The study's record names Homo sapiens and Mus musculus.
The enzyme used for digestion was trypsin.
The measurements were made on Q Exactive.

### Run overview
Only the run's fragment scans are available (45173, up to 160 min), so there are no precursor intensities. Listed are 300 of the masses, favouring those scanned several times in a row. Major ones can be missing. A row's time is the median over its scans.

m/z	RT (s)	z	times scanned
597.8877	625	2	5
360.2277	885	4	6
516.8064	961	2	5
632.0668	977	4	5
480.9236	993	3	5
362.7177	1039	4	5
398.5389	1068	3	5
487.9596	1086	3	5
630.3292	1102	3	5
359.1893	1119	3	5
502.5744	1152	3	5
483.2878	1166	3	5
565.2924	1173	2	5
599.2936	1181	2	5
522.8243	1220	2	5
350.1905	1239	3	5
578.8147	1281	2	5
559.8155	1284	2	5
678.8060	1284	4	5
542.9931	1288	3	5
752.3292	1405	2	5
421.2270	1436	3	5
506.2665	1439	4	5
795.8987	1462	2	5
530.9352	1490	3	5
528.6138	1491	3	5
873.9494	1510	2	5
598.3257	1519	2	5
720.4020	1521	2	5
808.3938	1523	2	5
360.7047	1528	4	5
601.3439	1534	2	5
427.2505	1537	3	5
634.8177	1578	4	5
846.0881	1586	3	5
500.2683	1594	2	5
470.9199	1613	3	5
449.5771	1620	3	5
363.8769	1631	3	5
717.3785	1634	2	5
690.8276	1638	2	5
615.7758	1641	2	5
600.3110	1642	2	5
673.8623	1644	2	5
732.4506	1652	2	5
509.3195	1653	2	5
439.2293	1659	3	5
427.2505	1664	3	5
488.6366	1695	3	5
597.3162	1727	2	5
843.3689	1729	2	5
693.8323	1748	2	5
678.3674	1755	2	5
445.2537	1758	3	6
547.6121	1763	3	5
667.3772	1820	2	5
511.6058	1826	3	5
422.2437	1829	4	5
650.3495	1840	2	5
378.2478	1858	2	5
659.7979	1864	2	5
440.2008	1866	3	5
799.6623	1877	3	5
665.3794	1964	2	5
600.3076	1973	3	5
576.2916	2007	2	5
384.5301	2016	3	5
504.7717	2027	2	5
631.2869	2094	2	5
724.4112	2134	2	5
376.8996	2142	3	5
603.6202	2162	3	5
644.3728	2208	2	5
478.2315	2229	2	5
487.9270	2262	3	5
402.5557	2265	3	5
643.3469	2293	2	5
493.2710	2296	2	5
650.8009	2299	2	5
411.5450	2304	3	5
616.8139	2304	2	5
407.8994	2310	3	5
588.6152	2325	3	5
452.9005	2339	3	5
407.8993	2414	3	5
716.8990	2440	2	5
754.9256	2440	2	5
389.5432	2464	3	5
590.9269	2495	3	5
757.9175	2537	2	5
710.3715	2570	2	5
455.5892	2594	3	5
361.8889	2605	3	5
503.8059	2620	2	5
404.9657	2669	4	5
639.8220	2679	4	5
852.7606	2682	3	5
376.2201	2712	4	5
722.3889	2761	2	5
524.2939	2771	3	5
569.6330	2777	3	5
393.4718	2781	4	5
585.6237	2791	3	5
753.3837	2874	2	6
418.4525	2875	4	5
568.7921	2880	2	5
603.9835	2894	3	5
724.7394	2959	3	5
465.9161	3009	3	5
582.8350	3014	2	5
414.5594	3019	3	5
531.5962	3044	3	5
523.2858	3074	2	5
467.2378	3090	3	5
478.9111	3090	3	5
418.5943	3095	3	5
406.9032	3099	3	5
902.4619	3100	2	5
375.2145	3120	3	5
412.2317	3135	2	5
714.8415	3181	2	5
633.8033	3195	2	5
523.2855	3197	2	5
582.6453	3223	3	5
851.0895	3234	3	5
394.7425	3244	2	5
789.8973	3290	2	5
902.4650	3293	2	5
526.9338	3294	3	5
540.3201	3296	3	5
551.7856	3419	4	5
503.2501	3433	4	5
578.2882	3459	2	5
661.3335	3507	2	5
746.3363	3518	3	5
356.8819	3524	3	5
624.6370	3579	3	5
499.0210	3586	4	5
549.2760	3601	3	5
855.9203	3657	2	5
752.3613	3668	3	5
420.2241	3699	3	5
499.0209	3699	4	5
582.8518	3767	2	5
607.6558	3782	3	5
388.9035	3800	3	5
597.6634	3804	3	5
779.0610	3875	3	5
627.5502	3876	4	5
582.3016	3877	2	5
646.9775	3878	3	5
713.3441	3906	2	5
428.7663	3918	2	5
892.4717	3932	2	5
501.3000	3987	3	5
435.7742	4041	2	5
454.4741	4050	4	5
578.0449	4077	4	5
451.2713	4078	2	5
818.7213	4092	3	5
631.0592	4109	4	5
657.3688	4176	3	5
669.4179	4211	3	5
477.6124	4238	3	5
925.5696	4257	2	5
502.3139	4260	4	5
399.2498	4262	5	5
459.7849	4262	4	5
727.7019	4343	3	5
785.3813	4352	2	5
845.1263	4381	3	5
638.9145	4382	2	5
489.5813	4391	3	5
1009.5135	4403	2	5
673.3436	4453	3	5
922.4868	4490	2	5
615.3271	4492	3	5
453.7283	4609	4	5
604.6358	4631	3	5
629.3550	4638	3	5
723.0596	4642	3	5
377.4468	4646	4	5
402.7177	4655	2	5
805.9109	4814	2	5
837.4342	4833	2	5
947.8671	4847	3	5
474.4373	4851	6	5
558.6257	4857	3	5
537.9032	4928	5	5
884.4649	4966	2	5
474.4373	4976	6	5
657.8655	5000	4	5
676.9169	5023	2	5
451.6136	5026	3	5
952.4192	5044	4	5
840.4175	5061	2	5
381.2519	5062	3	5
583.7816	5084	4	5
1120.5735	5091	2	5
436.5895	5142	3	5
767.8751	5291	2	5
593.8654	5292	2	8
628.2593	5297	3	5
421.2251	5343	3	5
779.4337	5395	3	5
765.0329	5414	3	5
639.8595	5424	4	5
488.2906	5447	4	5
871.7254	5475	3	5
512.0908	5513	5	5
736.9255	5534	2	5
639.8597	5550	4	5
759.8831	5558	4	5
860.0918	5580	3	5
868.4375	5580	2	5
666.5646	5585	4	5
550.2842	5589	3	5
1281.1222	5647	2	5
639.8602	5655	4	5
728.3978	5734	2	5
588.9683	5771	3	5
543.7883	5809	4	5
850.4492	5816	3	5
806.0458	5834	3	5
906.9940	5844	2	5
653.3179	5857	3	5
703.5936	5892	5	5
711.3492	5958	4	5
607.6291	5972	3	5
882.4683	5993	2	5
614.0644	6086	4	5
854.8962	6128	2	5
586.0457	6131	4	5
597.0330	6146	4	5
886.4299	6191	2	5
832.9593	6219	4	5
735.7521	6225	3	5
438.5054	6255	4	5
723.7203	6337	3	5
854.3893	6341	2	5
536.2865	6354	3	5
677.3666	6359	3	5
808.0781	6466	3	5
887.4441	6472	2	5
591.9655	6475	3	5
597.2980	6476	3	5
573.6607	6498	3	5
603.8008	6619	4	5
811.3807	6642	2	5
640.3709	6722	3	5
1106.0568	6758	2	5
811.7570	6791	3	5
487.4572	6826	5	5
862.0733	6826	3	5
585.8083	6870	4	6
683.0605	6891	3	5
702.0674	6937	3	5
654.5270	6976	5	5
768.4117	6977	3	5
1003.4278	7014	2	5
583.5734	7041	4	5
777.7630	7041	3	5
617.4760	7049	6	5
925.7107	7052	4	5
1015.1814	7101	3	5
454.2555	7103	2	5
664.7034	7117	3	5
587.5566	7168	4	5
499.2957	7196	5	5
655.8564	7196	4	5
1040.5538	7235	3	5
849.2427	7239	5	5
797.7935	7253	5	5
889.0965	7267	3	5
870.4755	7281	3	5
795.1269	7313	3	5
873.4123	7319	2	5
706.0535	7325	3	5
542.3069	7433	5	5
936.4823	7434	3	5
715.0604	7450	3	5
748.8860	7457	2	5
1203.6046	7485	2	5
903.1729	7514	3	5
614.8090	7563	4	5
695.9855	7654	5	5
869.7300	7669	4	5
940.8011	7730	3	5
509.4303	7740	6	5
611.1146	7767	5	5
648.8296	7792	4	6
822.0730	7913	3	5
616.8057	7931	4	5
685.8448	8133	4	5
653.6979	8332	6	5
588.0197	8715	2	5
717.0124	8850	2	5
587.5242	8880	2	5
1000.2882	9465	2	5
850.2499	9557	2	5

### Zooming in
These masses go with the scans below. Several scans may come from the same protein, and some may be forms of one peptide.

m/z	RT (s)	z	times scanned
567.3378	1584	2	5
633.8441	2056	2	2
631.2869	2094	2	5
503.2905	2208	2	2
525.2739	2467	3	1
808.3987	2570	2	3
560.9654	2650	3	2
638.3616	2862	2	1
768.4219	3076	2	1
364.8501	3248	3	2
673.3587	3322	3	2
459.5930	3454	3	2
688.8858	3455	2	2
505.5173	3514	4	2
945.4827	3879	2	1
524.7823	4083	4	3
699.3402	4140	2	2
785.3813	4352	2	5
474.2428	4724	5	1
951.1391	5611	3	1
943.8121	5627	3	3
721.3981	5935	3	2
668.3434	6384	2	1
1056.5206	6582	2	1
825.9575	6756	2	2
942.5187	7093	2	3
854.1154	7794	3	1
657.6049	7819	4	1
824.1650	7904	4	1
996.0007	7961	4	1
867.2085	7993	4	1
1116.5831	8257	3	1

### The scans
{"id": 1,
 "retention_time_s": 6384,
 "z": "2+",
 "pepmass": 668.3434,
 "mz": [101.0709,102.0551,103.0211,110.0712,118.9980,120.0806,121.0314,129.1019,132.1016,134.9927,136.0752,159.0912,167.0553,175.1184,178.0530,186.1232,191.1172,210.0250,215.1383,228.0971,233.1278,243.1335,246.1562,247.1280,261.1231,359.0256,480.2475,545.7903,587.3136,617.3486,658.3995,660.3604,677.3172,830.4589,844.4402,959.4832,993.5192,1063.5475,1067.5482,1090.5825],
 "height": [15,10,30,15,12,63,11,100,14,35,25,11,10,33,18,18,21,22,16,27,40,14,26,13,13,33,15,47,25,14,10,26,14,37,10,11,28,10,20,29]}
Suggested sequence: GSTPYGGVKLEDL, very strong
Protein: Acetyl-CoA acetyltransferase, mitochondrial (ACAT1, P24752)
Fragment matches:
102.0551,imm E
132.1016,y1
136.0752,imm Y
228.0971,b3-18
247.1280,y2
545.7903,y10^2
587.3136,y11-18^2
617.3486,y5
830.4589,y8
993.5192,y9
1090.5825,y10

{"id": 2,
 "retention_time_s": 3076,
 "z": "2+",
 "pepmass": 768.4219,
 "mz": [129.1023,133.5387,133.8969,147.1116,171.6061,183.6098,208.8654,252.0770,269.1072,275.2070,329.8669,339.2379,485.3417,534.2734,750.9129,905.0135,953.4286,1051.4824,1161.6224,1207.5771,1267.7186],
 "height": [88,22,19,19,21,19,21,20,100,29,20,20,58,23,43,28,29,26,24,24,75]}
Suggested sequence: MHGGGPSVTAGVPLKK, strong
Protein: Monofunctional C1-tetrahydrofolate synthase, mitochondrial (MTHFD1L, Q6UB35)
Fragment matches:
129.1023,y1-18
147.1116,y1
269.1072,b2
275.2070,y2
339.2379,PLK internal
485.3417,y4
1051.4824,b12
1267.7186,y14

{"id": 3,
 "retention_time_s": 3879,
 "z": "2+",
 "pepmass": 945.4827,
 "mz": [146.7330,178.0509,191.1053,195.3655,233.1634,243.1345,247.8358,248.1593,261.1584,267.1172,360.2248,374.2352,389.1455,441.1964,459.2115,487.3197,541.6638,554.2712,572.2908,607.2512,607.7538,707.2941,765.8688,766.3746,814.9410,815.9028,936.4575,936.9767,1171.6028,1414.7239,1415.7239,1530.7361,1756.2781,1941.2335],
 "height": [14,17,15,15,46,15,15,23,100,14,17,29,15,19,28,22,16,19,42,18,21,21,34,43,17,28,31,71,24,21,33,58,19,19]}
Suggested sequence: IFVPARNNMQSGVNNTK, strong
Protein: NADH dehydrogenase [ubiquinone] iron-sulfur protein 4, mitochondrial (NDUFS4, O43181)
Fragment matches:
233.1634,a2
248.1593,y2
261.1584,b2
360.2248,b3
459.2115,y4-17
765.8688,y14^2
766.3746,y14^2 iso1
936.4575,parent-18^2
936.9767,parent-17^2
1171.6028,b10
1414.7239,b13
1415.7239,b13 iso1
1530.7361,y14

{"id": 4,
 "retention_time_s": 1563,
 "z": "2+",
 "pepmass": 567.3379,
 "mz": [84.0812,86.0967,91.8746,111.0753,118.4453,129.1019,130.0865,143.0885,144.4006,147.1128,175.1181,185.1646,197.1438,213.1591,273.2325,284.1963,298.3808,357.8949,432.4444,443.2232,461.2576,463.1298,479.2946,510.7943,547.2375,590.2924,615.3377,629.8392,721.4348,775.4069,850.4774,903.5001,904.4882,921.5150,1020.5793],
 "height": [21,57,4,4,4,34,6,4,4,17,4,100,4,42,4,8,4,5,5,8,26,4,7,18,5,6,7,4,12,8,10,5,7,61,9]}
Suggested sequence: LVAENKFGKK, very strong
Protein: Hydroxyacyl-coenzyme A dehydrogenase, mitochondrial (HADH, Q16836)
Fragment matches:
84.0812,imm K-17
86.0967,imm L/I
129.1019,y1-18
130.0865,y1-17
147.1128,y1
185.1646,a2
213.1591,b2
284.1963,b3
443.2232,AENK internal
461.2576,y8^2
479.2946,y4
510.7943,y9^2
721.4348,y6
850.4774,y7
903.5001,y8-18
904.4882,y8-17
921.5150,y8
1020.5793,y9

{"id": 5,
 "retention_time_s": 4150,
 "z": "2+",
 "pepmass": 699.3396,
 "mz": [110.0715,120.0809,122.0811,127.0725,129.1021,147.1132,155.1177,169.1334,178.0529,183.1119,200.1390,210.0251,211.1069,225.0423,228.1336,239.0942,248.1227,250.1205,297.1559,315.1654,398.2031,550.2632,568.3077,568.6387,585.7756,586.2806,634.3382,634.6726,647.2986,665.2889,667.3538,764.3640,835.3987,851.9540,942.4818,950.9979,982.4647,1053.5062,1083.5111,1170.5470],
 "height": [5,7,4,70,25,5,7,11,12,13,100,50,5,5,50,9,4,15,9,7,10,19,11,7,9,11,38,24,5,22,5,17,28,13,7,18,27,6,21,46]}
Suggested sequence: NLSTFAVDGKDCK, very strong
Protein: Glutamine amidotransferase-like class 1 domain-containing protein 3, mitochondrial (GATD3, P0DPI2)
Fragment matches:
120.0809,imm F
129.1021,y1-18
147.1132,y1
200.1390,a2
211.1069,b2-17
228.1336,b2
250.1205,y2
297.1559,b3-18
315.1654,b3
398.2031,b4-18
550.2632,y5
585.7756,y11^2
586.2806,y11^2 iso1
665.2889,y6
764.3640,y7
835.3987,y8
982.4647,y9
1083.5111,y10
1170.5470,y11

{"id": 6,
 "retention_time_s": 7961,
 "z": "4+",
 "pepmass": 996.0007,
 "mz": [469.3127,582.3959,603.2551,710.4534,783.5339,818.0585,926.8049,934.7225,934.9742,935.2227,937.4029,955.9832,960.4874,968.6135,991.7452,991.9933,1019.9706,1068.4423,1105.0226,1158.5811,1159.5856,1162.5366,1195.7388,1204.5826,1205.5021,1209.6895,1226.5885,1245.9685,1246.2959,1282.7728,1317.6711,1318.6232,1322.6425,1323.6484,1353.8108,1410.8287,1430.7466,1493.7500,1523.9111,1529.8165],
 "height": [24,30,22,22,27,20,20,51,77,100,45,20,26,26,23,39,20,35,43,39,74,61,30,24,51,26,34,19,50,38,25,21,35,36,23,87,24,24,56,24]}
Suggested sequence: GSTPYGGVKLEDLIVKDGLTDVYNKIHMGSC(+57.02)AENTAK, strong
Protein: Acetyl-CoA acetyltransferase, mitochondrial (ACAT1, P24752)
Fragment matches:
603.2551,y11^2
818.0585,y22^3
934.7225,y34^4
934.9742,y34^4 iso1
935.2227,y34^4 iso2
937.4029,y9
991.7452,parent-17^4
991.9933,parent-17^4 iso1
1019.9706,y18^2
1068.4423,y10
1105.0226,y20^2
1162.5366,y21^2
1204.5826,b12
1205.5021,y11
1226.5885,y22^2
1245.9685,y34^3
1246.2959,y34^3 iso1
1317.6711,b13
1323.6484,y24-18^2
1430.7466,b14
1529.8165,b15

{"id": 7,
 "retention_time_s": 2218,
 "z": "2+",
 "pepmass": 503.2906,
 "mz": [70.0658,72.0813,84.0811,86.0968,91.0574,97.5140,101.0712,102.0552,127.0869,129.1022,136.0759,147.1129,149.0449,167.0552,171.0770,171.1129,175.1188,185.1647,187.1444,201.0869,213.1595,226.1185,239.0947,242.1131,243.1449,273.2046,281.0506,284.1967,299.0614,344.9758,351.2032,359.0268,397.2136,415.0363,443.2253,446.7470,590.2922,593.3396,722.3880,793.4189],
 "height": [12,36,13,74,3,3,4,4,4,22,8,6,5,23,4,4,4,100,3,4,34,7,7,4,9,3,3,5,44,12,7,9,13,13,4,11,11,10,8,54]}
Compared with scan 4, this peptide measures about 128.09 Da lighter. The peaks in common include scan 4's b2, b3 and y1. Moved by the same mass, divided by the ion's charge: that scan's y4 to 351.2032 (y3 here), y6 to 593.3396 (y5 here), y7 to 722.3880 (y6 here), y8 to 793.4189 (y7 here), y8^2 to 397.2136 (y7^2 here).
Suggested sequence: LVAENKFGK, very strong
Protein: Hydroxyacyl-coenzyme A dehydrogenase, mitochondrial (HADH, Q16836)
Fragment matches:
72.0813,imm V
84.0811,imm K-17
86.0968,imm L/I
102.0552,imm E
129.1022,y1-18
147.1129,y1
171.1129,VA internal
185.1647,a2
201.0869,AE internal
213.1595,b2
243.1449,NK internal
284.1967,b3
351.2032,y3
397.2136,y7^2
443.2253,AENK internal
446.7470,y8^2
593.3396,y5
722.3880,y6
793.4189,y7

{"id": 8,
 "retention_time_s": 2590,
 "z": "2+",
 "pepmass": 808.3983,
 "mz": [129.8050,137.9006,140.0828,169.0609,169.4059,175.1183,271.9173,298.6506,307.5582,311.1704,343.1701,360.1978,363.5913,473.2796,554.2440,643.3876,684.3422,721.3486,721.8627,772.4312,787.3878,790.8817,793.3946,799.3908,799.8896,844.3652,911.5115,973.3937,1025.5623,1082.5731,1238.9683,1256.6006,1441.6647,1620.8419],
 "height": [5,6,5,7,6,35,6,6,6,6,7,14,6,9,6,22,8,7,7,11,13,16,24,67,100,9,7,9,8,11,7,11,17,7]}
Suggested sequence: SSGGGGGGGGGREGLLGQR, strong
Protein: Monofunctional C1-tetrahydrofolate synthase, mitochondrial (MTHFD1L, Q6UB35)
Fragment matches:
175.1183,y1
343.1701,y3-17
360.1978,y3
473.2796,y4
643.3876,y6
684.3422,y16-17^2
721.3486,b18^2
772.4312,y7
799.3908,parent-18^2
799.8896,parent-17^2
844.3652,b12
911.5115,y8-17
973.3937,b13
1025.5623,y10-17
1082.5731,y11-17
1256.6006,b16
1441.6647,b18

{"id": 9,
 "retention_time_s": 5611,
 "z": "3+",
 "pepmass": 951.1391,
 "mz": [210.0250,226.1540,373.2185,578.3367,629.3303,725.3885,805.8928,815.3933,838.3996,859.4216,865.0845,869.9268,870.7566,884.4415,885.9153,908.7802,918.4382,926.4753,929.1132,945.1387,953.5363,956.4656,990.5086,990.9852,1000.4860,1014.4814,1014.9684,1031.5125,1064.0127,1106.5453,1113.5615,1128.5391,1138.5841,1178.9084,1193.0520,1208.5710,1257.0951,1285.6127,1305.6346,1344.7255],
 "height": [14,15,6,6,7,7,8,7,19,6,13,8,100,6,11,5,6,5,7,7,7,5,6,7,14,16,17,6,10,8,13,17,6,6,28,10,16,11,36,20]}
Suggested sequence: AGIPKEEVKEAYMGNVLQGGEGQAPTR with a sodium ion in place of a proton (+21.982 Da) (unlocalised), weak
Protein: Acetyl-CoA acetyltransferase, mitochondrial (ACAT1, P24752), if the peptide is right
Fragment matches:
373.2185,y3
578.3367,b6-18
629.3303,y6
725.3885,b7
815.3933,y8
869.9268,b16^2
870.7566,y24^3
926.4753,b17^2
945.1387,parent-18^3
990.5086,b18^2
1000.4860,y10
1014.4814,y19^2
1064.0127,y20^2
1113.5615,y11
1128.5391,y21^2
1193.0520,y22^2
1257.0951,y23^2
1305.6346,y24^2

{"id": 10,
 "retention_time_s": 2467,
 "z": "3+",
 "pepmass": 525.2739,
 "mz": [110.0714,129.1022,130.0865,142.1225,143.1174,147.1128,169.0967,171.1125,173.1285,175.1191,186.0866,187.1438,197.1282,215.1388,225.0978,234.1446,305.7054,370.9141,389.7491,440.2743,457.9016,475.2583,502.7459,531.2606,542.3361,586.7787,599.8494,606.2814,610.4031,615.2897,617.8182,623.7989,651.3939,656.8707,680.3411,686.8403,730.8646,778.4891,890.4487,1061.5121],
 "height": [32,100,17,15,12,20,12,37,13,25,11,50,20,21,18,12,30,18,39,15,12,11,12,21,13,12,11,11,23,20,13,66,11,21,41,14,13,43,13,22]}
Suggested sequence: ITIGQGNTEKGHYR, very strong
Protein: Monofunctional C1-tetrahydrofolate synthase, mitochondrial (MTHFD1L, Q6UB35)
Fragment matches:
110.0714,imm H
175.1191,y1
187.1438,a2
197.1282,b2-18
215.1388,b2
502.7459,y8^2
531.2606,y9^2
586.7787,y10-17^2
615.2897,y11-17^2
623.7989,y11^2
680.3411,y12^2
730.8646,y13^2
890.4487,y7
1061.5121,y9

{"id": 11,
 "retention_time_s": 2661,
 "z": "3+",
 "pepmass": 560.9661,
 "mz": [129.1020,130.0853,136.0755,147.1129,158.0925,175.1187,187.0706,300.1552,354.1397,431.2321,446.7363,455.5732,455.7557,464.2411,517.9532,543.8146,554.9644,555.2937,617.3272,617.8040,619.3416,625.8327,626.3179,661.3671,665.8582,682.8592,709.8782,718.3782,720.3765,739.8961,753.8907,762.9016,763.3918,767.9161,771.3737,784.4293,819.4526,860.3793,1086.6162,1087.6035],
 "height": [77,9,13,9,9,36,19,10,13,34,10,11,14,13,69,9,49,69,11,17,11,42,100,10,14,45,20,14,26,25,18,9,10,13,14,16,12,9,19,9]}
Suggested sequence: EGLLGQRRPQDGQAR, very strong
Protein: Monofunctional C1-tetrahydrofolate synthase, mitochondrial (MTHFD1L, Q6UB35)
Fragment matches:
158.0925,y1-17
175.1187,y1
187.0706,b2
300.1552,b3
431.2321,y4
464.2411,y8^2
517.9532,y14^3
554.9644,parent-18^3
555.2937,parent-17^3
625.8327,b11^2
626.3179,y11-17^2
682.8592,y12-17^2
718.3782,b13^2
753.8907,b14^2
767.9161,y14-17^2
771.3737,y7

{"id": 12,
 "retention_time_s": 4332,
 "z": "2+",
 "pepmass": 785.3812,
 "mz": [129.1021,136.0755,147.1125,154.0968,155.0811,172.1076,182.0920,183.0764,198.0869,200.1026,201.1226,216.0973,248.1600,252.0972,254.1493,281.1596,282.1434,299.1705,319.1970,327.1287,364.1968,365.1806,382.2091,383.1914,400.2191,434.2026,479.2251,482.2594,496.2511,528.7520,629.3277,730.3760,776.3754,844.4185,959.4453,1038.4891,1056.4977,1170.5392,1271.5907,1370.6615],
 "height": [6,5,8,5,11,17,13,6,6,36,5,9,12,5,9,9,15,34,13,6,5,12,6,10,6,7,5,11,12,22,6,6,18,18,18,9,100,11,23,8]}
Suggested sequence: QATGRFEEDFIEK, moderate
Protein: Sorting nexin-33 (SNX33, Q8WV41), if the peptide is right
Fragment matches:
129.1021,y1-18
147.1125,y1
172.1076,a2
182.0920,b2-18
183.0764,b2-17
200.1026,b2
528.7520,y8^2
776.3754,parent-18^2
1038.4891,y8-18
1056.4977,y8
1370.6615,y11

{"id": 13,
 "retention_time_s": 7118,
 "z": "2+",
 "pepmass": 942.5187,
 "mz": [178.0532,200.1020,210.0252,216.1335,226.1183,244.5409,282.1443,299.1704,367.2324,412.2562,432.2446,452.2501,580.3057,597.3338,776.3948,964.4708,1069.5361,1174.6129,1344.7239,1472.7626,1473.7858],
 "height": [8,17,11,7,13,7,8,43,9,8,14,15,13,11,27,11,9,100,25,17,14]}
Suggested sequence: QAVLGAGLPISTPCTTINK, strong
Protein: Acetyl-CoA acetyltransferase, mitochondrial (ACAT1, P24752)
Fragment matches:
200.1020,b2
282.1443,b3-17
299.1704,b3
412.2562,b4
452.2501,b5-17
580.3057,b7-17
597.3338,b7
776.3948,y7
964.4708,y9
1174.6129,y11
1344.7239,y13
1472.7626,y15

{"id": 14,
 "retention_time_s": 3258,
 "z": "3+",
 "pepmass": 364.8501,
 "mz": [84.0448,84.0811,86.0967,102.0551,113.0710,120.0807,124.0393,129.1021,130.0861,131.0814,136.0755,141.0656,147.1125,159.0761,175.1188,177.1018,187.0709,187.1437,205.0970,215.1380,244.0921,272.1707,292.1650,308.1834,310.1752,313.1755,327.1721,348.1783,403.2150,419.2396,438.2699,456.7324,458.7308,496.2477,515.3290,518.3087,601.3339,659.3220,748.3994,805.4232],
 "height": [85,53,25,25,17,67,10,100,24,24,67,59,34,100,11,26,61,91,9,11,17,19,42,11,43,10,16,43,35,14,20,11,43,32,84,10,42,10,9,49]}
Suggested sequence: TGEGFYKYK, very strong
Protein: Hydroxyacyl-coenzyme A dehydrogenase, mitochondrial (HADH, Q16836)
Fragment matches:
84.0448,imm E-18
84.0811,imm K-17
102.0551,imm E
120.0807,imm F
129.1021,y1-18
130.0861,y1-17
131.0814,a2
136.0755,imm Y
141.0656,b2-18
147.1125,y1
159.0761,b2
177.1018,GF-28 internal
187.0709,GE internal
205.0970,GF internal
244.0921,GEG internal
292.1650,y2-18
310.1752,y2
403.2150,y6^2
438.2699,y3
458.7308,y7-18^2
496.2477,y8^2
601.3339,y4
748.3994,y5
805.4232,y6

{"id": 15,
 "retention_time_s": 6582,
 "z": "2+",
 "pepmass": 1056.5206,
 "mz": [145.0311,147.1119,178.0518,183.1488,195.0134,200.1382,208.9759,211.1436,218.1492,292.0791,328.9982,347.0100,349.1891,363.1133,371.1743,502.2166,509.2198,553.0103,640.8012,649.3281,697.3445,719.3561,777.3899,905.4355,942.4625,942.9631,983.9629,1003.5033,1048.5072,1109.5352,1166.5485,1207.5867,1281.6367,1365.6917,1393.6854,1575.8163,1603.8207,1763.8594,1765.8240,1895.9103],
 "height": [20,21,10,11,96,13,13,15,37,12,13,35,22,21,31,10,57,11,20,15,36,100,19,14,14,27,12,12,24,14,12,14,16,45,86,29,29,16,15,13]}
Suggested sequence: IDRYTQQGFGNLPIC(+57.02)MAK, very strong
Protein: Monofunctional C1-tetrahydrofolate synthase, mitochondrial (MTHFD1L, Q6UB35)
Fragment matches:
147.1119,y1
183.1488,LP-28 internal
200.1382,y2-18
211.1436,LP internal
218.1492,y2
292.0791,C(+57.02)M internal
349.1891,y3
363.1133,C(+57.02)MA internal
371.1743,PIC(+57.02) internal
502.2166,PIC(+57.02)M internal
509.2198,y4
640.8012,b11^2
649.3281,b5
697.3445,b12^2
719.3561,y6
777.3899,b6
942.4625,y16^2
942.9631,y16^2 iso1
1003.5033,y9
1109.5352,b9
1166.5485,b10
1207.5867,y11
1365.6917,a12
1393.6854,b12
1575.8163,a14
1603.8207,b14
1763.8594,b15

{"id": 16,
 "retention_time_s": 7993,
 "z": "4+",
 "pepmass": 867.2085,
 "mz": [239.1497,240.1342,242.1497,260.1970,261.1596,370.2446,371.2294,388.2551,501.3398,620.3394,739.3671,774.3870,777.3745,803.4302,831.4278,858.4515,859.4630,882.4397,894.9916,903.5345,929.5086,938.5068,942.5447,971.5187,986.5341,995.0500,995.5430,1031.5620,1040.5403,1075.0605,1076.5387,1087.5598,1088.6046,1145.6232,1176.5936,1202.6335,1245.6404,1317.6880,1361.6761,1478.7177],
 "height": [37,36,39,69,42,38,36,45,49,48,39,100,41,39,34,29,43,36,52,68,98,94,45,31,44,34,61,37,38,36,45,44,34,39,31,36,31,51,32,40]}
Suggested sequence: IVGHLTHALKQGEYGLASIC(+57.02)N(+0.98)GGGGASAMLIQKL, weak; IVGHLTHALKQGEYGLASIC(+57.02)NGGGGASAMLIQKL with an M+1 precursor, very weak
Protein: Acetyl-CoA acetyltransferase, mitochondrial (ACAT1, P24752)
Fragment matches, taking the likeliest candidate:
242.1497,IQ internal
260.1970,y2
370.2446,y3-18
371.2294,y3-17
388.2551,y3
501.3398,y4
739.3671,y15^2
774.3870,b22^3
831.4278,b25^3
859.4630,b16^2
894.9916,b17^2
903.5345,y8
929.5086,b18-18^2
938.5068,b18^2
942.5447,b9
986.5341,b19-17^2
995.0500,b19^2
995.5430,b19^2 iso1
1075.0605,b20^2
1088.6046,y11
1145.6232,y12
1202.6335,y13
1317.6880,y14

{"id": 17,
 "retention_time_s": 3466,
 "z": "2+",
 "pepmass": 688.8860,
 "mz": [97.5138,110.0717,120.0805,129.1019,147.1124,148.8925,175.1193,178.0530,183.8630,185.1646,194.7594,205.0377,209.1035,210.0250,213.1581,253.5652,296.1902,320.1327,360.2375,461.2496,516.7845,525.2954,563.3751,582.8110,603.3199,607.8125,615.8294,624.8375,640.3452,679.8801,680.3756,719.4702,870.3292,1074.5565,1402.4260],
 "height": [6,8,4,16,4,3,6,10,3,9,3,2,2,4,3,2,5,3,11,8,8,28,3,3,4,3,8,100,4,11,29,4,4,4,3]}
Suggested sequence: VLDTNDRFLRK, very strong
Protein: Monofunctional C1-tetrahydrofolate synthase, mitochondrial (MTHFD1L, Q6UB35) (or a close relative)
Fragment matches:
120.0805,imm F
129.1019,y1-18
147.1124,y1
185.1646,a2
213.1581,b2
360.2375,y5^2
516.7845,y8-17^2
525.2954,y8^2
563.3751,y4
582.8110,y9^2
615.8294,b10^2
679.8801,parent-18^2
680.3756,parent-17^2
719.4702,y5
1074.5565,b9

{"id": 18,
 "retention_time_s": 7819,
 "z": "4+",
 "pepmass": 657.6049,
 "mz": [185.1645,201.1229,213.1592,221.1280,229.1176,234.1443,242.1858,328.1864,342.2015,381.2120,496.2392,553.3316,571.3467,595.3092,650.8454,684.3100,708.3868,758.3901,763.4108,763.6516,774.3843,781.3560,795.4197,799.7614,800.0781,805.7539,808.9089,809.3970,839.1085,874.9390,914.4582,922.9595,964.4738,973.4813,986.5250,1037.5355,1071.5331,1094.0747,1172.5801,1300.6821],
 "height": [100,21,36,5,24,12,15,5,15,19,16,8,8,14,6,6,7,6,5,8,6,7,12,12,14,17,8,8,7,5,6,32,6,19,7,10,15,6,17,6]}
Suggested sequence: LVEVIKTPMTSQKTFESLVDFSK, very strong
Protein: Hydroxyacyl-coenzyme A dehydrogenase, mitochondrial (HADH, Q16836)
Fragment matches:
185.1645,a2
201.1229,SL internal
213.1592,b2
229.1176,VE internal
234.1443,y2
242.1858,IK internal
328.1864,VEV internal
342.2015,b3
381.2120,y3
496.2392,y4
595.3092,y5
650.8454,y11^2
708.3868,y6
758.3901,y13^2
795.4197,y7
805.7539,y21^3
808.9089,y14^2
922.9595,y16^2
964.4738,y17-18^2
973.4813,y17^2
1037.5355,y18^2
1071.5331,y9
1094.0747,y19^2
1172.5801,y10
1300.6821,y11

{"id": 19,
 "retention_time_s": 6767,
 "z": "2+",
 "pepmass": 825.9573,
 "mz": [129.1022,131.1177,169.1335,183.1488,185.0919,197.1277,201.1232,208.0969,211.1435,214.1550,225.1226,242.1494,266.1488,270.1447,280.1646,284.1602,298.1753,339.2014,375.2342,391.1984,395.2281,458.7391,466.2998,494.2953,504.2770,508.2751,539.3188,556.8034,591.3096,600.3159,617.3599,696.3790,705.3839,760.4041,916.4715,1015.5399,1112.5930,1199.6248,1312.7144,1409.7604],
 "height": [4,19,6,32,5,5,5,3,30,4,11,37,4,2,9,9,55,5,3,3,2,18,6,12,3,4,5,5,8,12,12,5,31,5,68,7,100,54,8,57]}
Suggested sequence: LQPLSPVPSDIEISR, very strong
Protein: Monofunctional C1-tetrahydrofolate synthase, mitochondrial (MTHFD1L, Q6UB35)
Fragment matches:
169.1335,PV-28 internal
183.1488,PL-28 internal
185.0919,SP internal
197.1277,PV internal
201.1232,LS internal
211.1435,PL internal
214.1550,a2
225.1226,b2-17
242.1494,b2
266.1488,SPV-18 internal
280.1646,PLS-18 internal
284.1602,SPV internal
298.1753,PLS internal
339.2014,b3
375.2342,y3
395.2281,PLSP internal
458.7391,y8^2
494.2953,PLSPV internal
504.2770,y4
508.2751,y9^2
539.3188,b5
556.8034,y10^2
591.3096,y11-18^2
600.3159,y11^2
617.3599,y5
696.3790,y13-18^2
705.3839,y13^2
760.4041,y14-18^2
916.4715,y8
1015.5399,y9
1112.5930,y10
1199.6248,y11
1312.7144,y12
1409.7604,y13

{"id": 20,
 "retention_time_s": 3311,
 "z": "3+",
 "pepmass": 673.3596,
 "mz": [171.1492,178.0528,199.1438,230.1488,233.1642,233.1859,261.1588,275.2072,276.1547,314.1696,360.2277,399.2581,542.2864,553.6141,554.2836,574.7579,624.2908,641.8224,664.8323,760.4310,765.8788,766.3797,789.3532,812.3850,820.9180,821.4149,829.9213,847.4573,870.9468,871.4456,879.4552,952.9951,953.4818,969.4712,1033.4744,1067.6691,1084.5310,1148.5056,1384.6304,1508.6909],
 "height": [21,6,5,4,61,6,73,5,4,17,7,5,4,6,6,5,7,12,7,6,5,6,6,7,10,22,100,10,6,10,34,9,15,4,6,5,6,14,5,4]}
Relative to scan 3, the neutral mass is about 128.11 Da heavier. Shared peaks include that scan's b2 and b3. Shifted by that mass, divided by the ion's charge: that scan's y14^2 to 829.9213 (y15^2 here).
Suggested sequence: IFVPARNNMQSGVNNTKK, strong
Protein: NADH dehydrogenase [ubiquinone] iron-sulfur protein 4, mitochondrial (NDUFS4, O43181)
Fragment matches:
230.1488,TK internal
233.1642,a2
261.1588,b2
275.2072,y2
360.2277,b3
553.6141,y15^3
760.4310,y7
820.9180,y15-18^2
821.4149,y15-17^2
829.9213,y15^2
847.4573,y8
870.9468,y16-17^2
871.4456,y16-17^2 iso1
879.4552,y16^2
952.9951,y17^2

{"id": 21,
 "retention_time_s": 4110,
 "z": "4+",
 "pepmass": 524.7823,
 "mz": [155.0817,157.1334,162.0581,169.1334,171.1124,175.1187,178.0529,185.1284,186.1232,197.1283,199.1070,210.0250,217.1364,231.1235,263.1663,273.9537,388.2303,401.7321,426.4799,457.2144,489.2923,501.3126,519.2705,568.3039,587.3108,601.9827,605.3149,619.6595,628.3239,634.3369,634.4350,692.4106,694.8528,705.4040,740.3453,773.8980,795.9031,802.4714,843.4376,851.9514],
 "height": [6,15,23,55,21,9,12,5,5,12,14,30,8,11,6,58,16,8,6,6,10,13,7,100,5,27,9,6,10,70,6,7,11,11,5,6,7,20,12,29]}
Suggested sequence: ALGKHPVSC(+57.02)KDTPGFIVNR, strong
Protein: Hydroxyacyl-coenzyme A dehydrogenase, mitochondrial (HADH, Q16836)
Fragment matches:
157.1334,a2
175.1187,y1
185.1284,b2
388.2303,y3
401.7321,y7^2
489.2923,b5-18
501.3126,y4
705.4040,y6

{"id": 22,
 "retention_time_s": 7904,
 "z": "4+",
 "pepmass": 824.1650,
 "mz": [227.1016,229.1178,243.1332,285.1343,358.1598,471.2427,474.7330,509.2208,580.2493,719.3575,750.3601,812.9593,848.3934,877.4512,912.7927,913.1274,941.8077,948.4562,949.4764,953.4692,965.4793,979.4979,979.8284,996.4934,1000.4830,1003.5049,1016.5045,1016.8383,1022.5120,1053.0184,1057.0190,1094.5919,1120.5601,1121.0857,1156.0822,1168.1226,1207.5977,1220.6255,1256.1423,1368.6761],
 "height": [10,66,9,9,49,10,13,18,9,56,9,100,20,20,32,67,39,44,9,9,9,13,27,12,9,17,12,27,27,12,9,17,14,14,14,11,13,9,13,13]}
Relative to scan 15, the neutral mass is about 1181.60 Da heavier. Shared peaks include scan 15's y4, y6, y9 and y11.
Suggested sequence: DIELSPEAQAKIDRYTQQGFGNLPIC(+57.02)MAK, strong
Protein: Monofunctional C1-tetrahydrofolate synthase, mitochondrial (MTHFD1L, Q6UB35)
Fragment matches:
227.1016,PE internal
229.1178,b2
243.1332,IE internal
358.1598,b3
471.2427,b4
509.2208,y4
719.3575,y6
912.7927,y24^3
913.1274,y24^3 iso1
941.8077,y25^3
979.4979,y26^3
979.8284,y26^3 iso1
1003.5049,y9
1022.5120,y27^3
1120.5601,y19^2
1156.0822,y20^2
1207.5977,y11
1368.6761,y24^2

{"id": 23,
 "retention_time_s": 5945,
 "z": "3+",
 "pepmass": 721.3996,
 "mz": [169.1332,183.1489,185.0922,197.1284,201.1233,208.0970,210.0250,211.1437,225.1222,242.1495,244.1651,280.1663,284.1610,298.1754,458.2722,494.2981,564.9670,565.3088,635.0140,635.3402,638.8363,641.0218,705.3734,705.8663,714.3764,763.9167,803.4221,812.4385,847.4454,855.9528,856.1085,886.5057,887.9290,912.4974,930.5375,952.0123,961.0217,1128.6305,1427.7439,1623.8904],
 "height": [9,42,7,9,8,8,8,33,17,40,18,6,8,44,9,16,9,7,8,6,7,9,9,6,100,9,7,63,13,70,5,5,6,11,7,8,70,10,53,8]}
Against scan 19, this peptide measures about 511.28 Da heavier. The peaks in common include that scan's b2. Moved by the same mass, divided by the ion's charge: scan 19's y3 to 886.5057 (y8 here), y5 to 1128.6305 (y10 here), y8 to 1427.7439 (y13 here), y8^2 to 714.3764 (y13^2 here), y9^2 to 763.9167 (y14^2 here).
Suggested sequence: LQPLSPVPSDIEISRGQTPK, strong
Protein: Monofunctional C1-tetrahydrofolate synthase, mitochondrial (MTHFD1L, Q6UB35)
Fragment matches:
169.1332,PV-28 internal
183.1489,PL-28 internal
185.0922,SP internal
197.1284,PV internal
201.1233,LS internal
211.1437,PL internal
225.1222,b2-17
242.1495,b2
244.1651,y2
280.1663,PLS-18 internal
284.1610,SPV internal
298.1754,PLS internal
494.2981,PLSPV internal
705.3734,y13-18^2
705.8663,y13-17^2
714.3764,y13^2
763.9167,y14^2
812.4385,y15^2
847.4454,y16-17^2
855.9528,y16^2
886.5057,y8
912.4974,y17^2
952.0123,y18-18^2
961.0217,y18^2
1128.6305,y10
1427.7439,y13

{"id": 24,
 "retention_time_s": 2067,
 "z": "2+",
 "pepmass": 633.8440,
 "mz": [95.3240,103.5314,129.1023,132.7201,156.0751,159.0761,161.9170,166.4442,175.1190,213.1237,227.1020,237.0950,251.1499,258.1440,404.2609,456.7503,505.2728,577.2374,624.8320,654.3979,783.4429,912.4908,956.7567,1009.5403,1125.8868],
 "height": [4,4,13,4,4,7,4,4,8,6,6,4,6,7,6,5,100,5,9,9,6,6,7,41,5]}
Suggested sequence: TGVPEEHIKTR, very strong
Protein: NADH dehydrogenase [ubiquinone] iron-sulfur protein 4, mitochondrial (NDUFS4, O43181)
Fragment matches:
159.0761,b2
175.1190,y1
227.1020,PE internal
251.1499,HI internal
258.1440,b3
404.2609,y3
456.7503,y7^2
505.2728,y8^2
624.8320,parent-18^2
654.3979,y5
783.4429,y6
912.4908,y7
1009.5403,y8

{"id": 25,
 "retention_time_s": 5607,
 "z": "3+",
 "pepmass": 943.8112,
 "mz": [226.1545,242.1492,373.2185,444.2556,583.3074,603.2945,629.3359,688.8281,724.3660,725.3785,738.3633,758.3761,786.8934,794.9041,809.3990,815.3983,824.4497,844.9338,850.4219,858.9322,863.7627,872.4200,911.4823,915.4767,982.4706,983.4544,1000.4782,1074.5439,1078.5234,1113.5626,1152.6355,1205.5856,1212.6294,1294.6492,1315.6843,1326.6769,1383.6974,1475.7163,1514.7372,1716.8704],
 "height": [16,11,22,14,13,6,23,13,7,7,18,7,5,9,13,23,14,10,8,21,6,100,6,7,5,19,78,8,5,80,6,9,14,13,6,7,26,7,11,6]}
Suggested sequence: AGIPKEEVKEAYMGNVLQGGEGQAPTR, very strong
Protein: Acetyl-CoA acetyltransferase, mitochondrial (ACAT1, P24752)
Fragment matches:
226.1545,PK internal
242.1492,b3
373.2185,y3
444.2556,y4
583.3074,PKEEV internal
629.3359,y6
725.3785,b7
758.3761,y7
809.3990,b15^2
815.3983,y8
824.4497,b8
850.4219,b16-17^2
858.9322,b16^2
872.4200,y9
915.4767,b17^2
982.4706,y10-18
983.4544,y10-17
1000.4782,y10
1113.5626,y11
1212.6294,y12
1294.6492,y24^2
1315.6843,b12
1326.6769,y13
1383.6974,y14
1514.7372,y15
1716.8704,b16

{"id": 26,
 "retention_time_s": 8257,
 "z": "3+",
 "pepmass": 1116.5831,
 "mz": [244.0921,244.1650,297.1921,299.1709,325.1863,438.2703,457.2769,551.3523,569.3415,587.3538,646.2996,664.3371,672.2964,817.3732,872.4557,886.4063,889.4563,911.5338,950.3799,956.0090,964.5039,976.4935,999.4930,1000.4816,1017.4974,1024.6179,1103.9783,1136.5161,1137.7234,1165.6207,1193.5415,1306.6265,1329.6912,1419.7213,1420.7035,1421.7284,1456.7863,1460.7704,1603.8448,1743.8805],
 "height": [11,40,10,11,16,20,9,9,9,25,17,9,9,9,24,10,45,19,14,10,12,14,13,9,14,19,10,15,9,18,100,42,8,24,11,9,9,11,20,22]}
Suggested sequence: ALNEGGFQSIPKLTFPGGLLIGC(+57.02)SPGFMNVPK with an M+1 precursor, strong
Protein: Electron transfer flavoprotein-ubiquinone oxidoreductase, mitochondrial (ETFDH, Q16134)
Fragment matches:
244.0921,NE internal
244.1650,y2
299.1709,b3
325.1863,PGGL internal
438.2703,PGGLL internal
457.2769,y4
551.3523,PGGLLI internal
587.3538,PKLTF internal
646.2996,PGFMNV internal
672.2964,b7-17
817.3732,b8
872.4557,y17^2
886.4063,b9-18
889.4563,y8
956.0090,b19-17^2
964.5039,b19^2
976.4935,y9
999.4930,b10-18
1000.4816,b10-17
1017.4974,b10
1136.5161,y10
1165.6207,y22^2
1193.5415,y11
1306.6265,y12
1329.6912,y25^2
1419.7213,y13
1456.7863,b14
1603.8448,b15
1743.8805,y17

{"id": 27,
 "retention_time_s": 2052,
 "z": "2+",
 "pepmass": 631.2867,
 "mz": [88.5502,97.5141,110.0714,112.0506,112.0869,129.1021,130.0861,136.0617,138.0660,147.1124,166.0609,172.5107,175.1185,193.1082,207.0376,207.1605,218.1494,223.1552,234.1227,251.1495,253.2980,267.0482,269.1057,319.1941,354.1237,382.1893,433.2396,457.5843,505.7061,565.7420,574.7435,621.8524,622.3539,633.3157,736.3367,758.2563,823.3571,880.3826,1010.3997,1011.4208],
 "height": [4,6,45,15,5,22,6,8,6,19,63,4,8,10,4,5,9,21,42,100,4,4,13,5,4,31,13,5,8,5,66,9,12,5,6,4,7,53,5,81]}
Suggested sequence: IHMGSCAENTAK, very strong
Protein: Acetyl-CoA acetyltransferase, mitochondrial (ACAT1, P24752)
Fragment matches:
110.0714,imm H
129.1021,y1-18
130.0861,y1-17
147.1124,y1
218.1494,y2
223.1552,a2
251.1495,b2
269.1057,HM internal
319.1941,y3
382.1893,b3
433.2396,y4
565.7420,y11-18^2
574.7435,y11^2
633.3157,y6
823.3571,y8
880.3826,y9
1011.4208,y10

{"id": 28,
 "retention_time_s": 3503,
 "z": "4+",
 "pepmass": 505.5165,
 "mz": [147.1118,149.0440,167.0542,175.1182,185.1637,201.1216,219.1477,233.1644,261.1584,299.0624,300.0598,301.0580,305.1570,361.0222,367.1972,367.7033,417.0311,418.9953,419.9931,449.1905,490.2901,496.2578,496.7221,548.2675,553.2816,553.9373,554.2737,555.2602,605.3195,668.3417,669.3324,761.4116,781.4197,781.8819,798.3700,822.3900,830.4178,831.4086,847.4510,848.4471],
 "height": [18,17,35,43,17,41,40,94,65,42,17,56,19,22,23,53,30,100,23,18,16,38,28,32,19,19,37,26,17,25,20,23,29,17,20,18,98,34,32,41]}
Against scan 20, the neutral mass is about 0.98 Da heavier. Shared peaks include scan 20's b2. Shifted by that mass, divided by the ion's charge: that scan's y7 to 761.4116, y8 to 848.4471, y15^2 to 830.4178, y15^3 to 553.9373.
Suggested sequence: IFVPARNNMQSGVN(+0.98)NTKK, strong; IFVPARNNMQSGVNN(+0.98)TKK, very weak
Protein: NADH dehydrogenase [ubiquinone] iron-sulfur protein 4, mitochondrial (NDUFS4, O43181)
Fragment matches, taking the likeliest candidate:
147.1118,y1
233.1644,a2
261.1584,b2
490.2901,y4
553.2816,PARNN internal
553.9373,y15^3
554.2737,y10^2
605.3195,y5
761.4116,y7
781.4197,b7-17
781.8819,y14^2
822.3900,b15^2
830.4178,y15^2
831.4086,y8-17
848.4471,y8

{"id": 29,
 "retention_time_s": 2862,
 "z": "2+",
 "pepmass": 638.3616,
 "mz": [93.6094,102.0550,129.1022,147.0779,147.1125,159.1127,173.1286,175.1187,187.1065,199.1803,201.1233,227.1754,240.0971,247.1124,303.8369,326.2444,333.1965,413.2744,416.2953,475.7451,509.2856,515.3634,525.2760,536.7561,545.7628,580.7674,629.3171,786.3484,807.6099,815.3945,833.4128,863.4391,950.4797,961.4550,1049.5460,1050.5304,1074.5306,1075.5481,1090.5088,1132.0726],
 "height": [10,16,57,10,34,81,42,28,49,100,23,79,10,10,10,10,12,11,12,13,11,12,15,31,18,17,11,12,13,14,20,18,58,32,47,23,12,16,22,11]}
Suggested sequence: LIVSASDDKTVK, strong
Protein: POC1 centriolar protein homolog A (POC1A, Q8NBT0)
Fragment matches:
129.1022,y1-18
147.1125,y1
199.1803,a2
227.1754,b2
326.2444,b3
413.2744,b4
475.7451,y9^2
525.2760,y10^2
863.4391,y8
950.4797,y9
1049.5460,y10

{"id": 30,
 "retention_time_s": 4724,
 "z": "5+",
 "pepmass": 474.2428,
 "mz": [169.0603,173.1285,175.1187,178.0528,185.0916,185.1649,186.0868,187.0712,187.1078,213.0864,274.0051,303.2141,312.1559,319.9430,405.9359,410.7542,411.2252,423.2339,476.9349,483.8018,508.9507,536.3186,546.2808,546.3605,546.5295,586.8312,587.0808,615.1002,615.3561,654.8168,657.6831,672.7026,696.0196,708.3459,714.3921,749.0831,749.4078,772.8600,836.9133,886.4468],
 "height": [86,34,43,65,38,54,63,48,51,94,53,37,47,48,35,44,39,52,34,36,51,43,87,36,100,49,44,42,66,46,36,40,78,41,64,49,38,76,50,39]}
Suggested sequence: GQPDVVVKEDEEYKRVDFSK, strong
Protein: Acetyl-CoA acetyltransferase, mitochondrial (ACAT1, P24752)
Fragment matches:
169.0603,b2-17
186.0868,b2
708.3459,y11^2
772.8600,y12^2
836.9133,y13^2
886.4468,y14^2

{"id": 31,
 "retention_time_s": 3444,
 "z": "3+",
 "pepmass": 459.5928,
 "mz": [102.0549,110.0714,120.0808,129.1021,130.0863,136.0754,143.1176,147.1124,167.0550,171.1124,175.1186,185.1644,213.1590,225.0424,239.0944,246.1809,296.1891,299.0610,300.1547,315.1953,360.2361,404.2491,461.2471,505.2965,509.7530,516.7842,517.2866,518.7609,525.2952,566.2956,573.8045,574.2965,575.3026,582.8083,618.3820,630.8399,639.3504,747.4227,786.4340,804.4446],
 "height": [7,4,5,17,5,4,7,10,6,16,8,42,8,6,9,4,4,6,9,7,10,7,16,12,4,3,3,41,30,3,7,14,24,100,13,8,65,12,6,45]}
Same neutral mass as scan 17, at another charge and at about the same time. Recurring here: that scan's b2, y1, y5^2, y8^2 and y9^2.
Suggested sequence: VLDTNDRFLRK, very strong
Protein: Monofunctional C1-tetrahydrofolate synthase, mitochondrial (MTHFD1L, Q6UB35) (or a close relative)
Fragment matches:
120.0808,imm F
129.1021,y1-18
130.0863,y1-17
147.1124,y1
185.1644,a2
213.1590,b2
360.2361,y5^2
516.7842,y8-17^2
517.2866,y8-17^2 iso1
525.2952,y8^2
573.8045,y9-18^2
574.2965,y9-17^2
582.8083,y9^2
630.8399,y10-17^2
639.3504,y10^2

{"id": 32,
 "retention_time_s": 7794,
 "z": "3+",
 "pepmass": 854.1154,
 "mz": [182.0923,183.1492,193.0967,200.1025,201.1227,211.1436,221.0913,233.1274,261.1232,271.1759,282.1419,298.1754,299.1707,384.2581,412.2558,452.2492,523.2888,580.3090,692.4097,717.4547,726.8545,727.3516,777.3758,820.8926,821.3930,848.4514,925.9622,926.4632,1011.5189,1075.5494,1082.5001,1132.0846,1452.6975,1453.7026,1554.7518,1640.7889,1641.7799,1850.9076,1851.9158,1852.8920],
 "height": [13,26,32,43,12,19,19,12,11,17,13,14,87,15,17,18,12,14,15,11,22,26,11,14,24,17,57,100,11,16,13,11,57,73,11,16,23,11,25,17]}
Compared with scan 13, this peptide measures about 676.30 Da heavier. Recurring here: that scan's b2, b3 and b4. Moved by the same mass: scan 13's y7 to 1452.6975 (y14 here), y9 to 1640.7889 (y16 here), y11 to 1850.9076 (y18 here).
Suggested sequence: QAVLGAGLPISTPCTTINKVCASGMK, strong
Protein: Acetyl-CoA acetyltransferase, mitochondrial (ACAT1, P24752)
Fragment matches:
182.0923,b2-18
183.1492,LP-28 internal
200.1025,b2
201.1227,IS internal
211.1436,LP internal
261.1232,y2-17
271.1759,a3
282.1419,b3-17
298.1754,PIS internal
299.1707,b3
384.2581,a4
412.2558,b4
452.2492,b5-17
523.2888,b6-17
580.3090,b7-17
692.4097,b8-18
726.8545,y14^2
727.3516,y14^2 iso1
777.3758,y15^2
820.8926,y16^2
821.3930,y16^2 iso1
925.9622,y18^2
926.4632,y18^2 iso1
1452.6975,y14
1453.7026,y14 iso1
1640.7889,y16
1641.7799,y16 iso1
1850.9076,y18
1851.9158,y18 iso1

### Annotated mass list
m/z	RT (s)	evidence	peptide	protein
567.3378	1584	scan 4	LVAENKFGKK	HADH
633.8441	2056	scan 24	TGVPEEHIKTR	NDUFS4
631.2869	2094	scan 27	IHMGSCAENTAK	ACAT1
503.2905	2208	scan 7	LVAENKFGK	HADH
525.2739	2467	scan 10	ITIGQGNTEKGHYR	MTHFD1L
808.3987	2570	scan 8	SSGGGGGGGGGREGLLGQR	MTHFD1L
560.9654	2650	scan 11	EGLLGQRRPQDGQAR	MTHFD1L
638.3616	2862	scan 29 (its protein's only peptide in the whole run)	LIVSASDDKTVK	POC1A (rests on one peptide)
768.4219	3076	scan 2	MHGGGPSVTAGVPLKK	MTHFD1L
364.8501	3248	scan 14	TGEGFYKYK	HADH
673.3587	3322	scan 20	IFVPARNNMQSGVNNTKK	NDUFS4
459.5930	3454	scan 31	VLDTNDRFLRK	MTHFD1L (or a close relative)
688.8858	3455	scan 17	VLDTNDRFLRK	MTHFD1L (or a close relative)
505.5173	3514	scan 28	IFVPARNNMQSGVN(+0.98)NTKK (site uncertain)	NDUFS4
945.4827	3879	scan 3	IFVPARNNMQSGVNNTK	NDUFS4
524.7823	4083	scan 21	ALGKHPVSC(+57.02)KDTPGFIVNR	HADH
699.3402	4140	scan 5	NLSTFAVDGKDCK	GATD3
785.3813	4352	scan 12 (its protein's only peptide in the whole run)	QATGRFEEDFIEK (uncertain)	SNX33, if the peptide is right (rests on one peptide)
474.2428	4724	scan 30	GQPDVVVKEDEEYKRVDFSK	ACAT1
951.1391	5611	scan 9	AGIPKEEVKEAYMGNVLQGGEGQAPTR with a sodium ion in place of a proton (+21.982 Da) (unlocalised) (only a guess)	ACAT1, if the peptide is right
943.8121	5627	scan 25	AGIPKEEVKEAYMGNVLQGGEGQAPTR	ACAT1
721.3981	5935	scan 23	LQPLSPVPSDIEISRGQTPK	MTHFD1L
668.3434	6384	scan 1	GSTPYGGVKLEDL	ACAT1
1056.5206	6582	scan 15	IDRYTQQGFGNLPIC(+57.02)MAK	MTHFD1L
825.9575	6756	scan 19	LQPLSPVPSDIEISR	MTHFD1L
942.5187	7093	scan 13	QAVLGAGLPISTPCTTINK	ACAT1
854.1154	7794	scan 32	QAVLGAGLPISTPCTTINKVCASGMK	ACAT1
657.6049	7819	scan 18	LVEVIKTPMTSQKTFESLVDFSK	HADH
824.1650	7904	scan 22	DIELSPEAQAKIDRYTQQGFGNLPIC(+57.02)MAK	MTHFD1L
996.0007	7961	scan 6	GSTPYGGVKLEDLIVKDGLTDVYNKIHMGSC(+57.02)AENTAK	ACAT1
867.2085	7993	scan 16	IVGHLTHALKQGEYGLASIC(+57.02)N(+0.98)GGGGASAMLIQKL (uncertain)	ACAT1
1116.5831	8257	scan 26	ALNEGGFQSIPKLTFPGGLLIGC(+57.02)SPGFMNVPK with an M+1 precursor	ETFDH

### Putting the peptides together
- Scans 1, 6, 13, 16, 25, 27, 30 and 32: 8 peptides of Acetyl-CoA acetyltransferase, mitochondrial (ACAT1, P24752). These scans cover residues 79-131, 166-202, 244-263 and 394-427 of its 427 residues. Scan 9 may belong here too.
- Scans 2, 8, 10, 11, 15, 17, 19, 22, 23 and 31: 9 peptides of Monofunctional C1-tetrahydrofolate synthase, mitochondrial (MTHFD1L, Q6UB35). These scans cover residues 32-58, 353-372, 576-600, 749-764 and 881-909 of its 978 residues. 1 of the peptides could also come from a close relative.
- Scans 3, 20, 24 and 28: 3 peptides of NADH dehydrogenase [ubiquinone] iron-sulfur protein 4, mitochondrial (NDUFS4, O43181). These scans cover residues 65-75 and 79-96 of its 175 residues.
- Scans 4, 7, 14, 18 and 21: 5 peptides of Hydroxyacyl-coenzyme A dehydrogenase, mitochondrial (HADH, Q16836). These scans cover residues 180-221 and 296-314 of its 314 residues.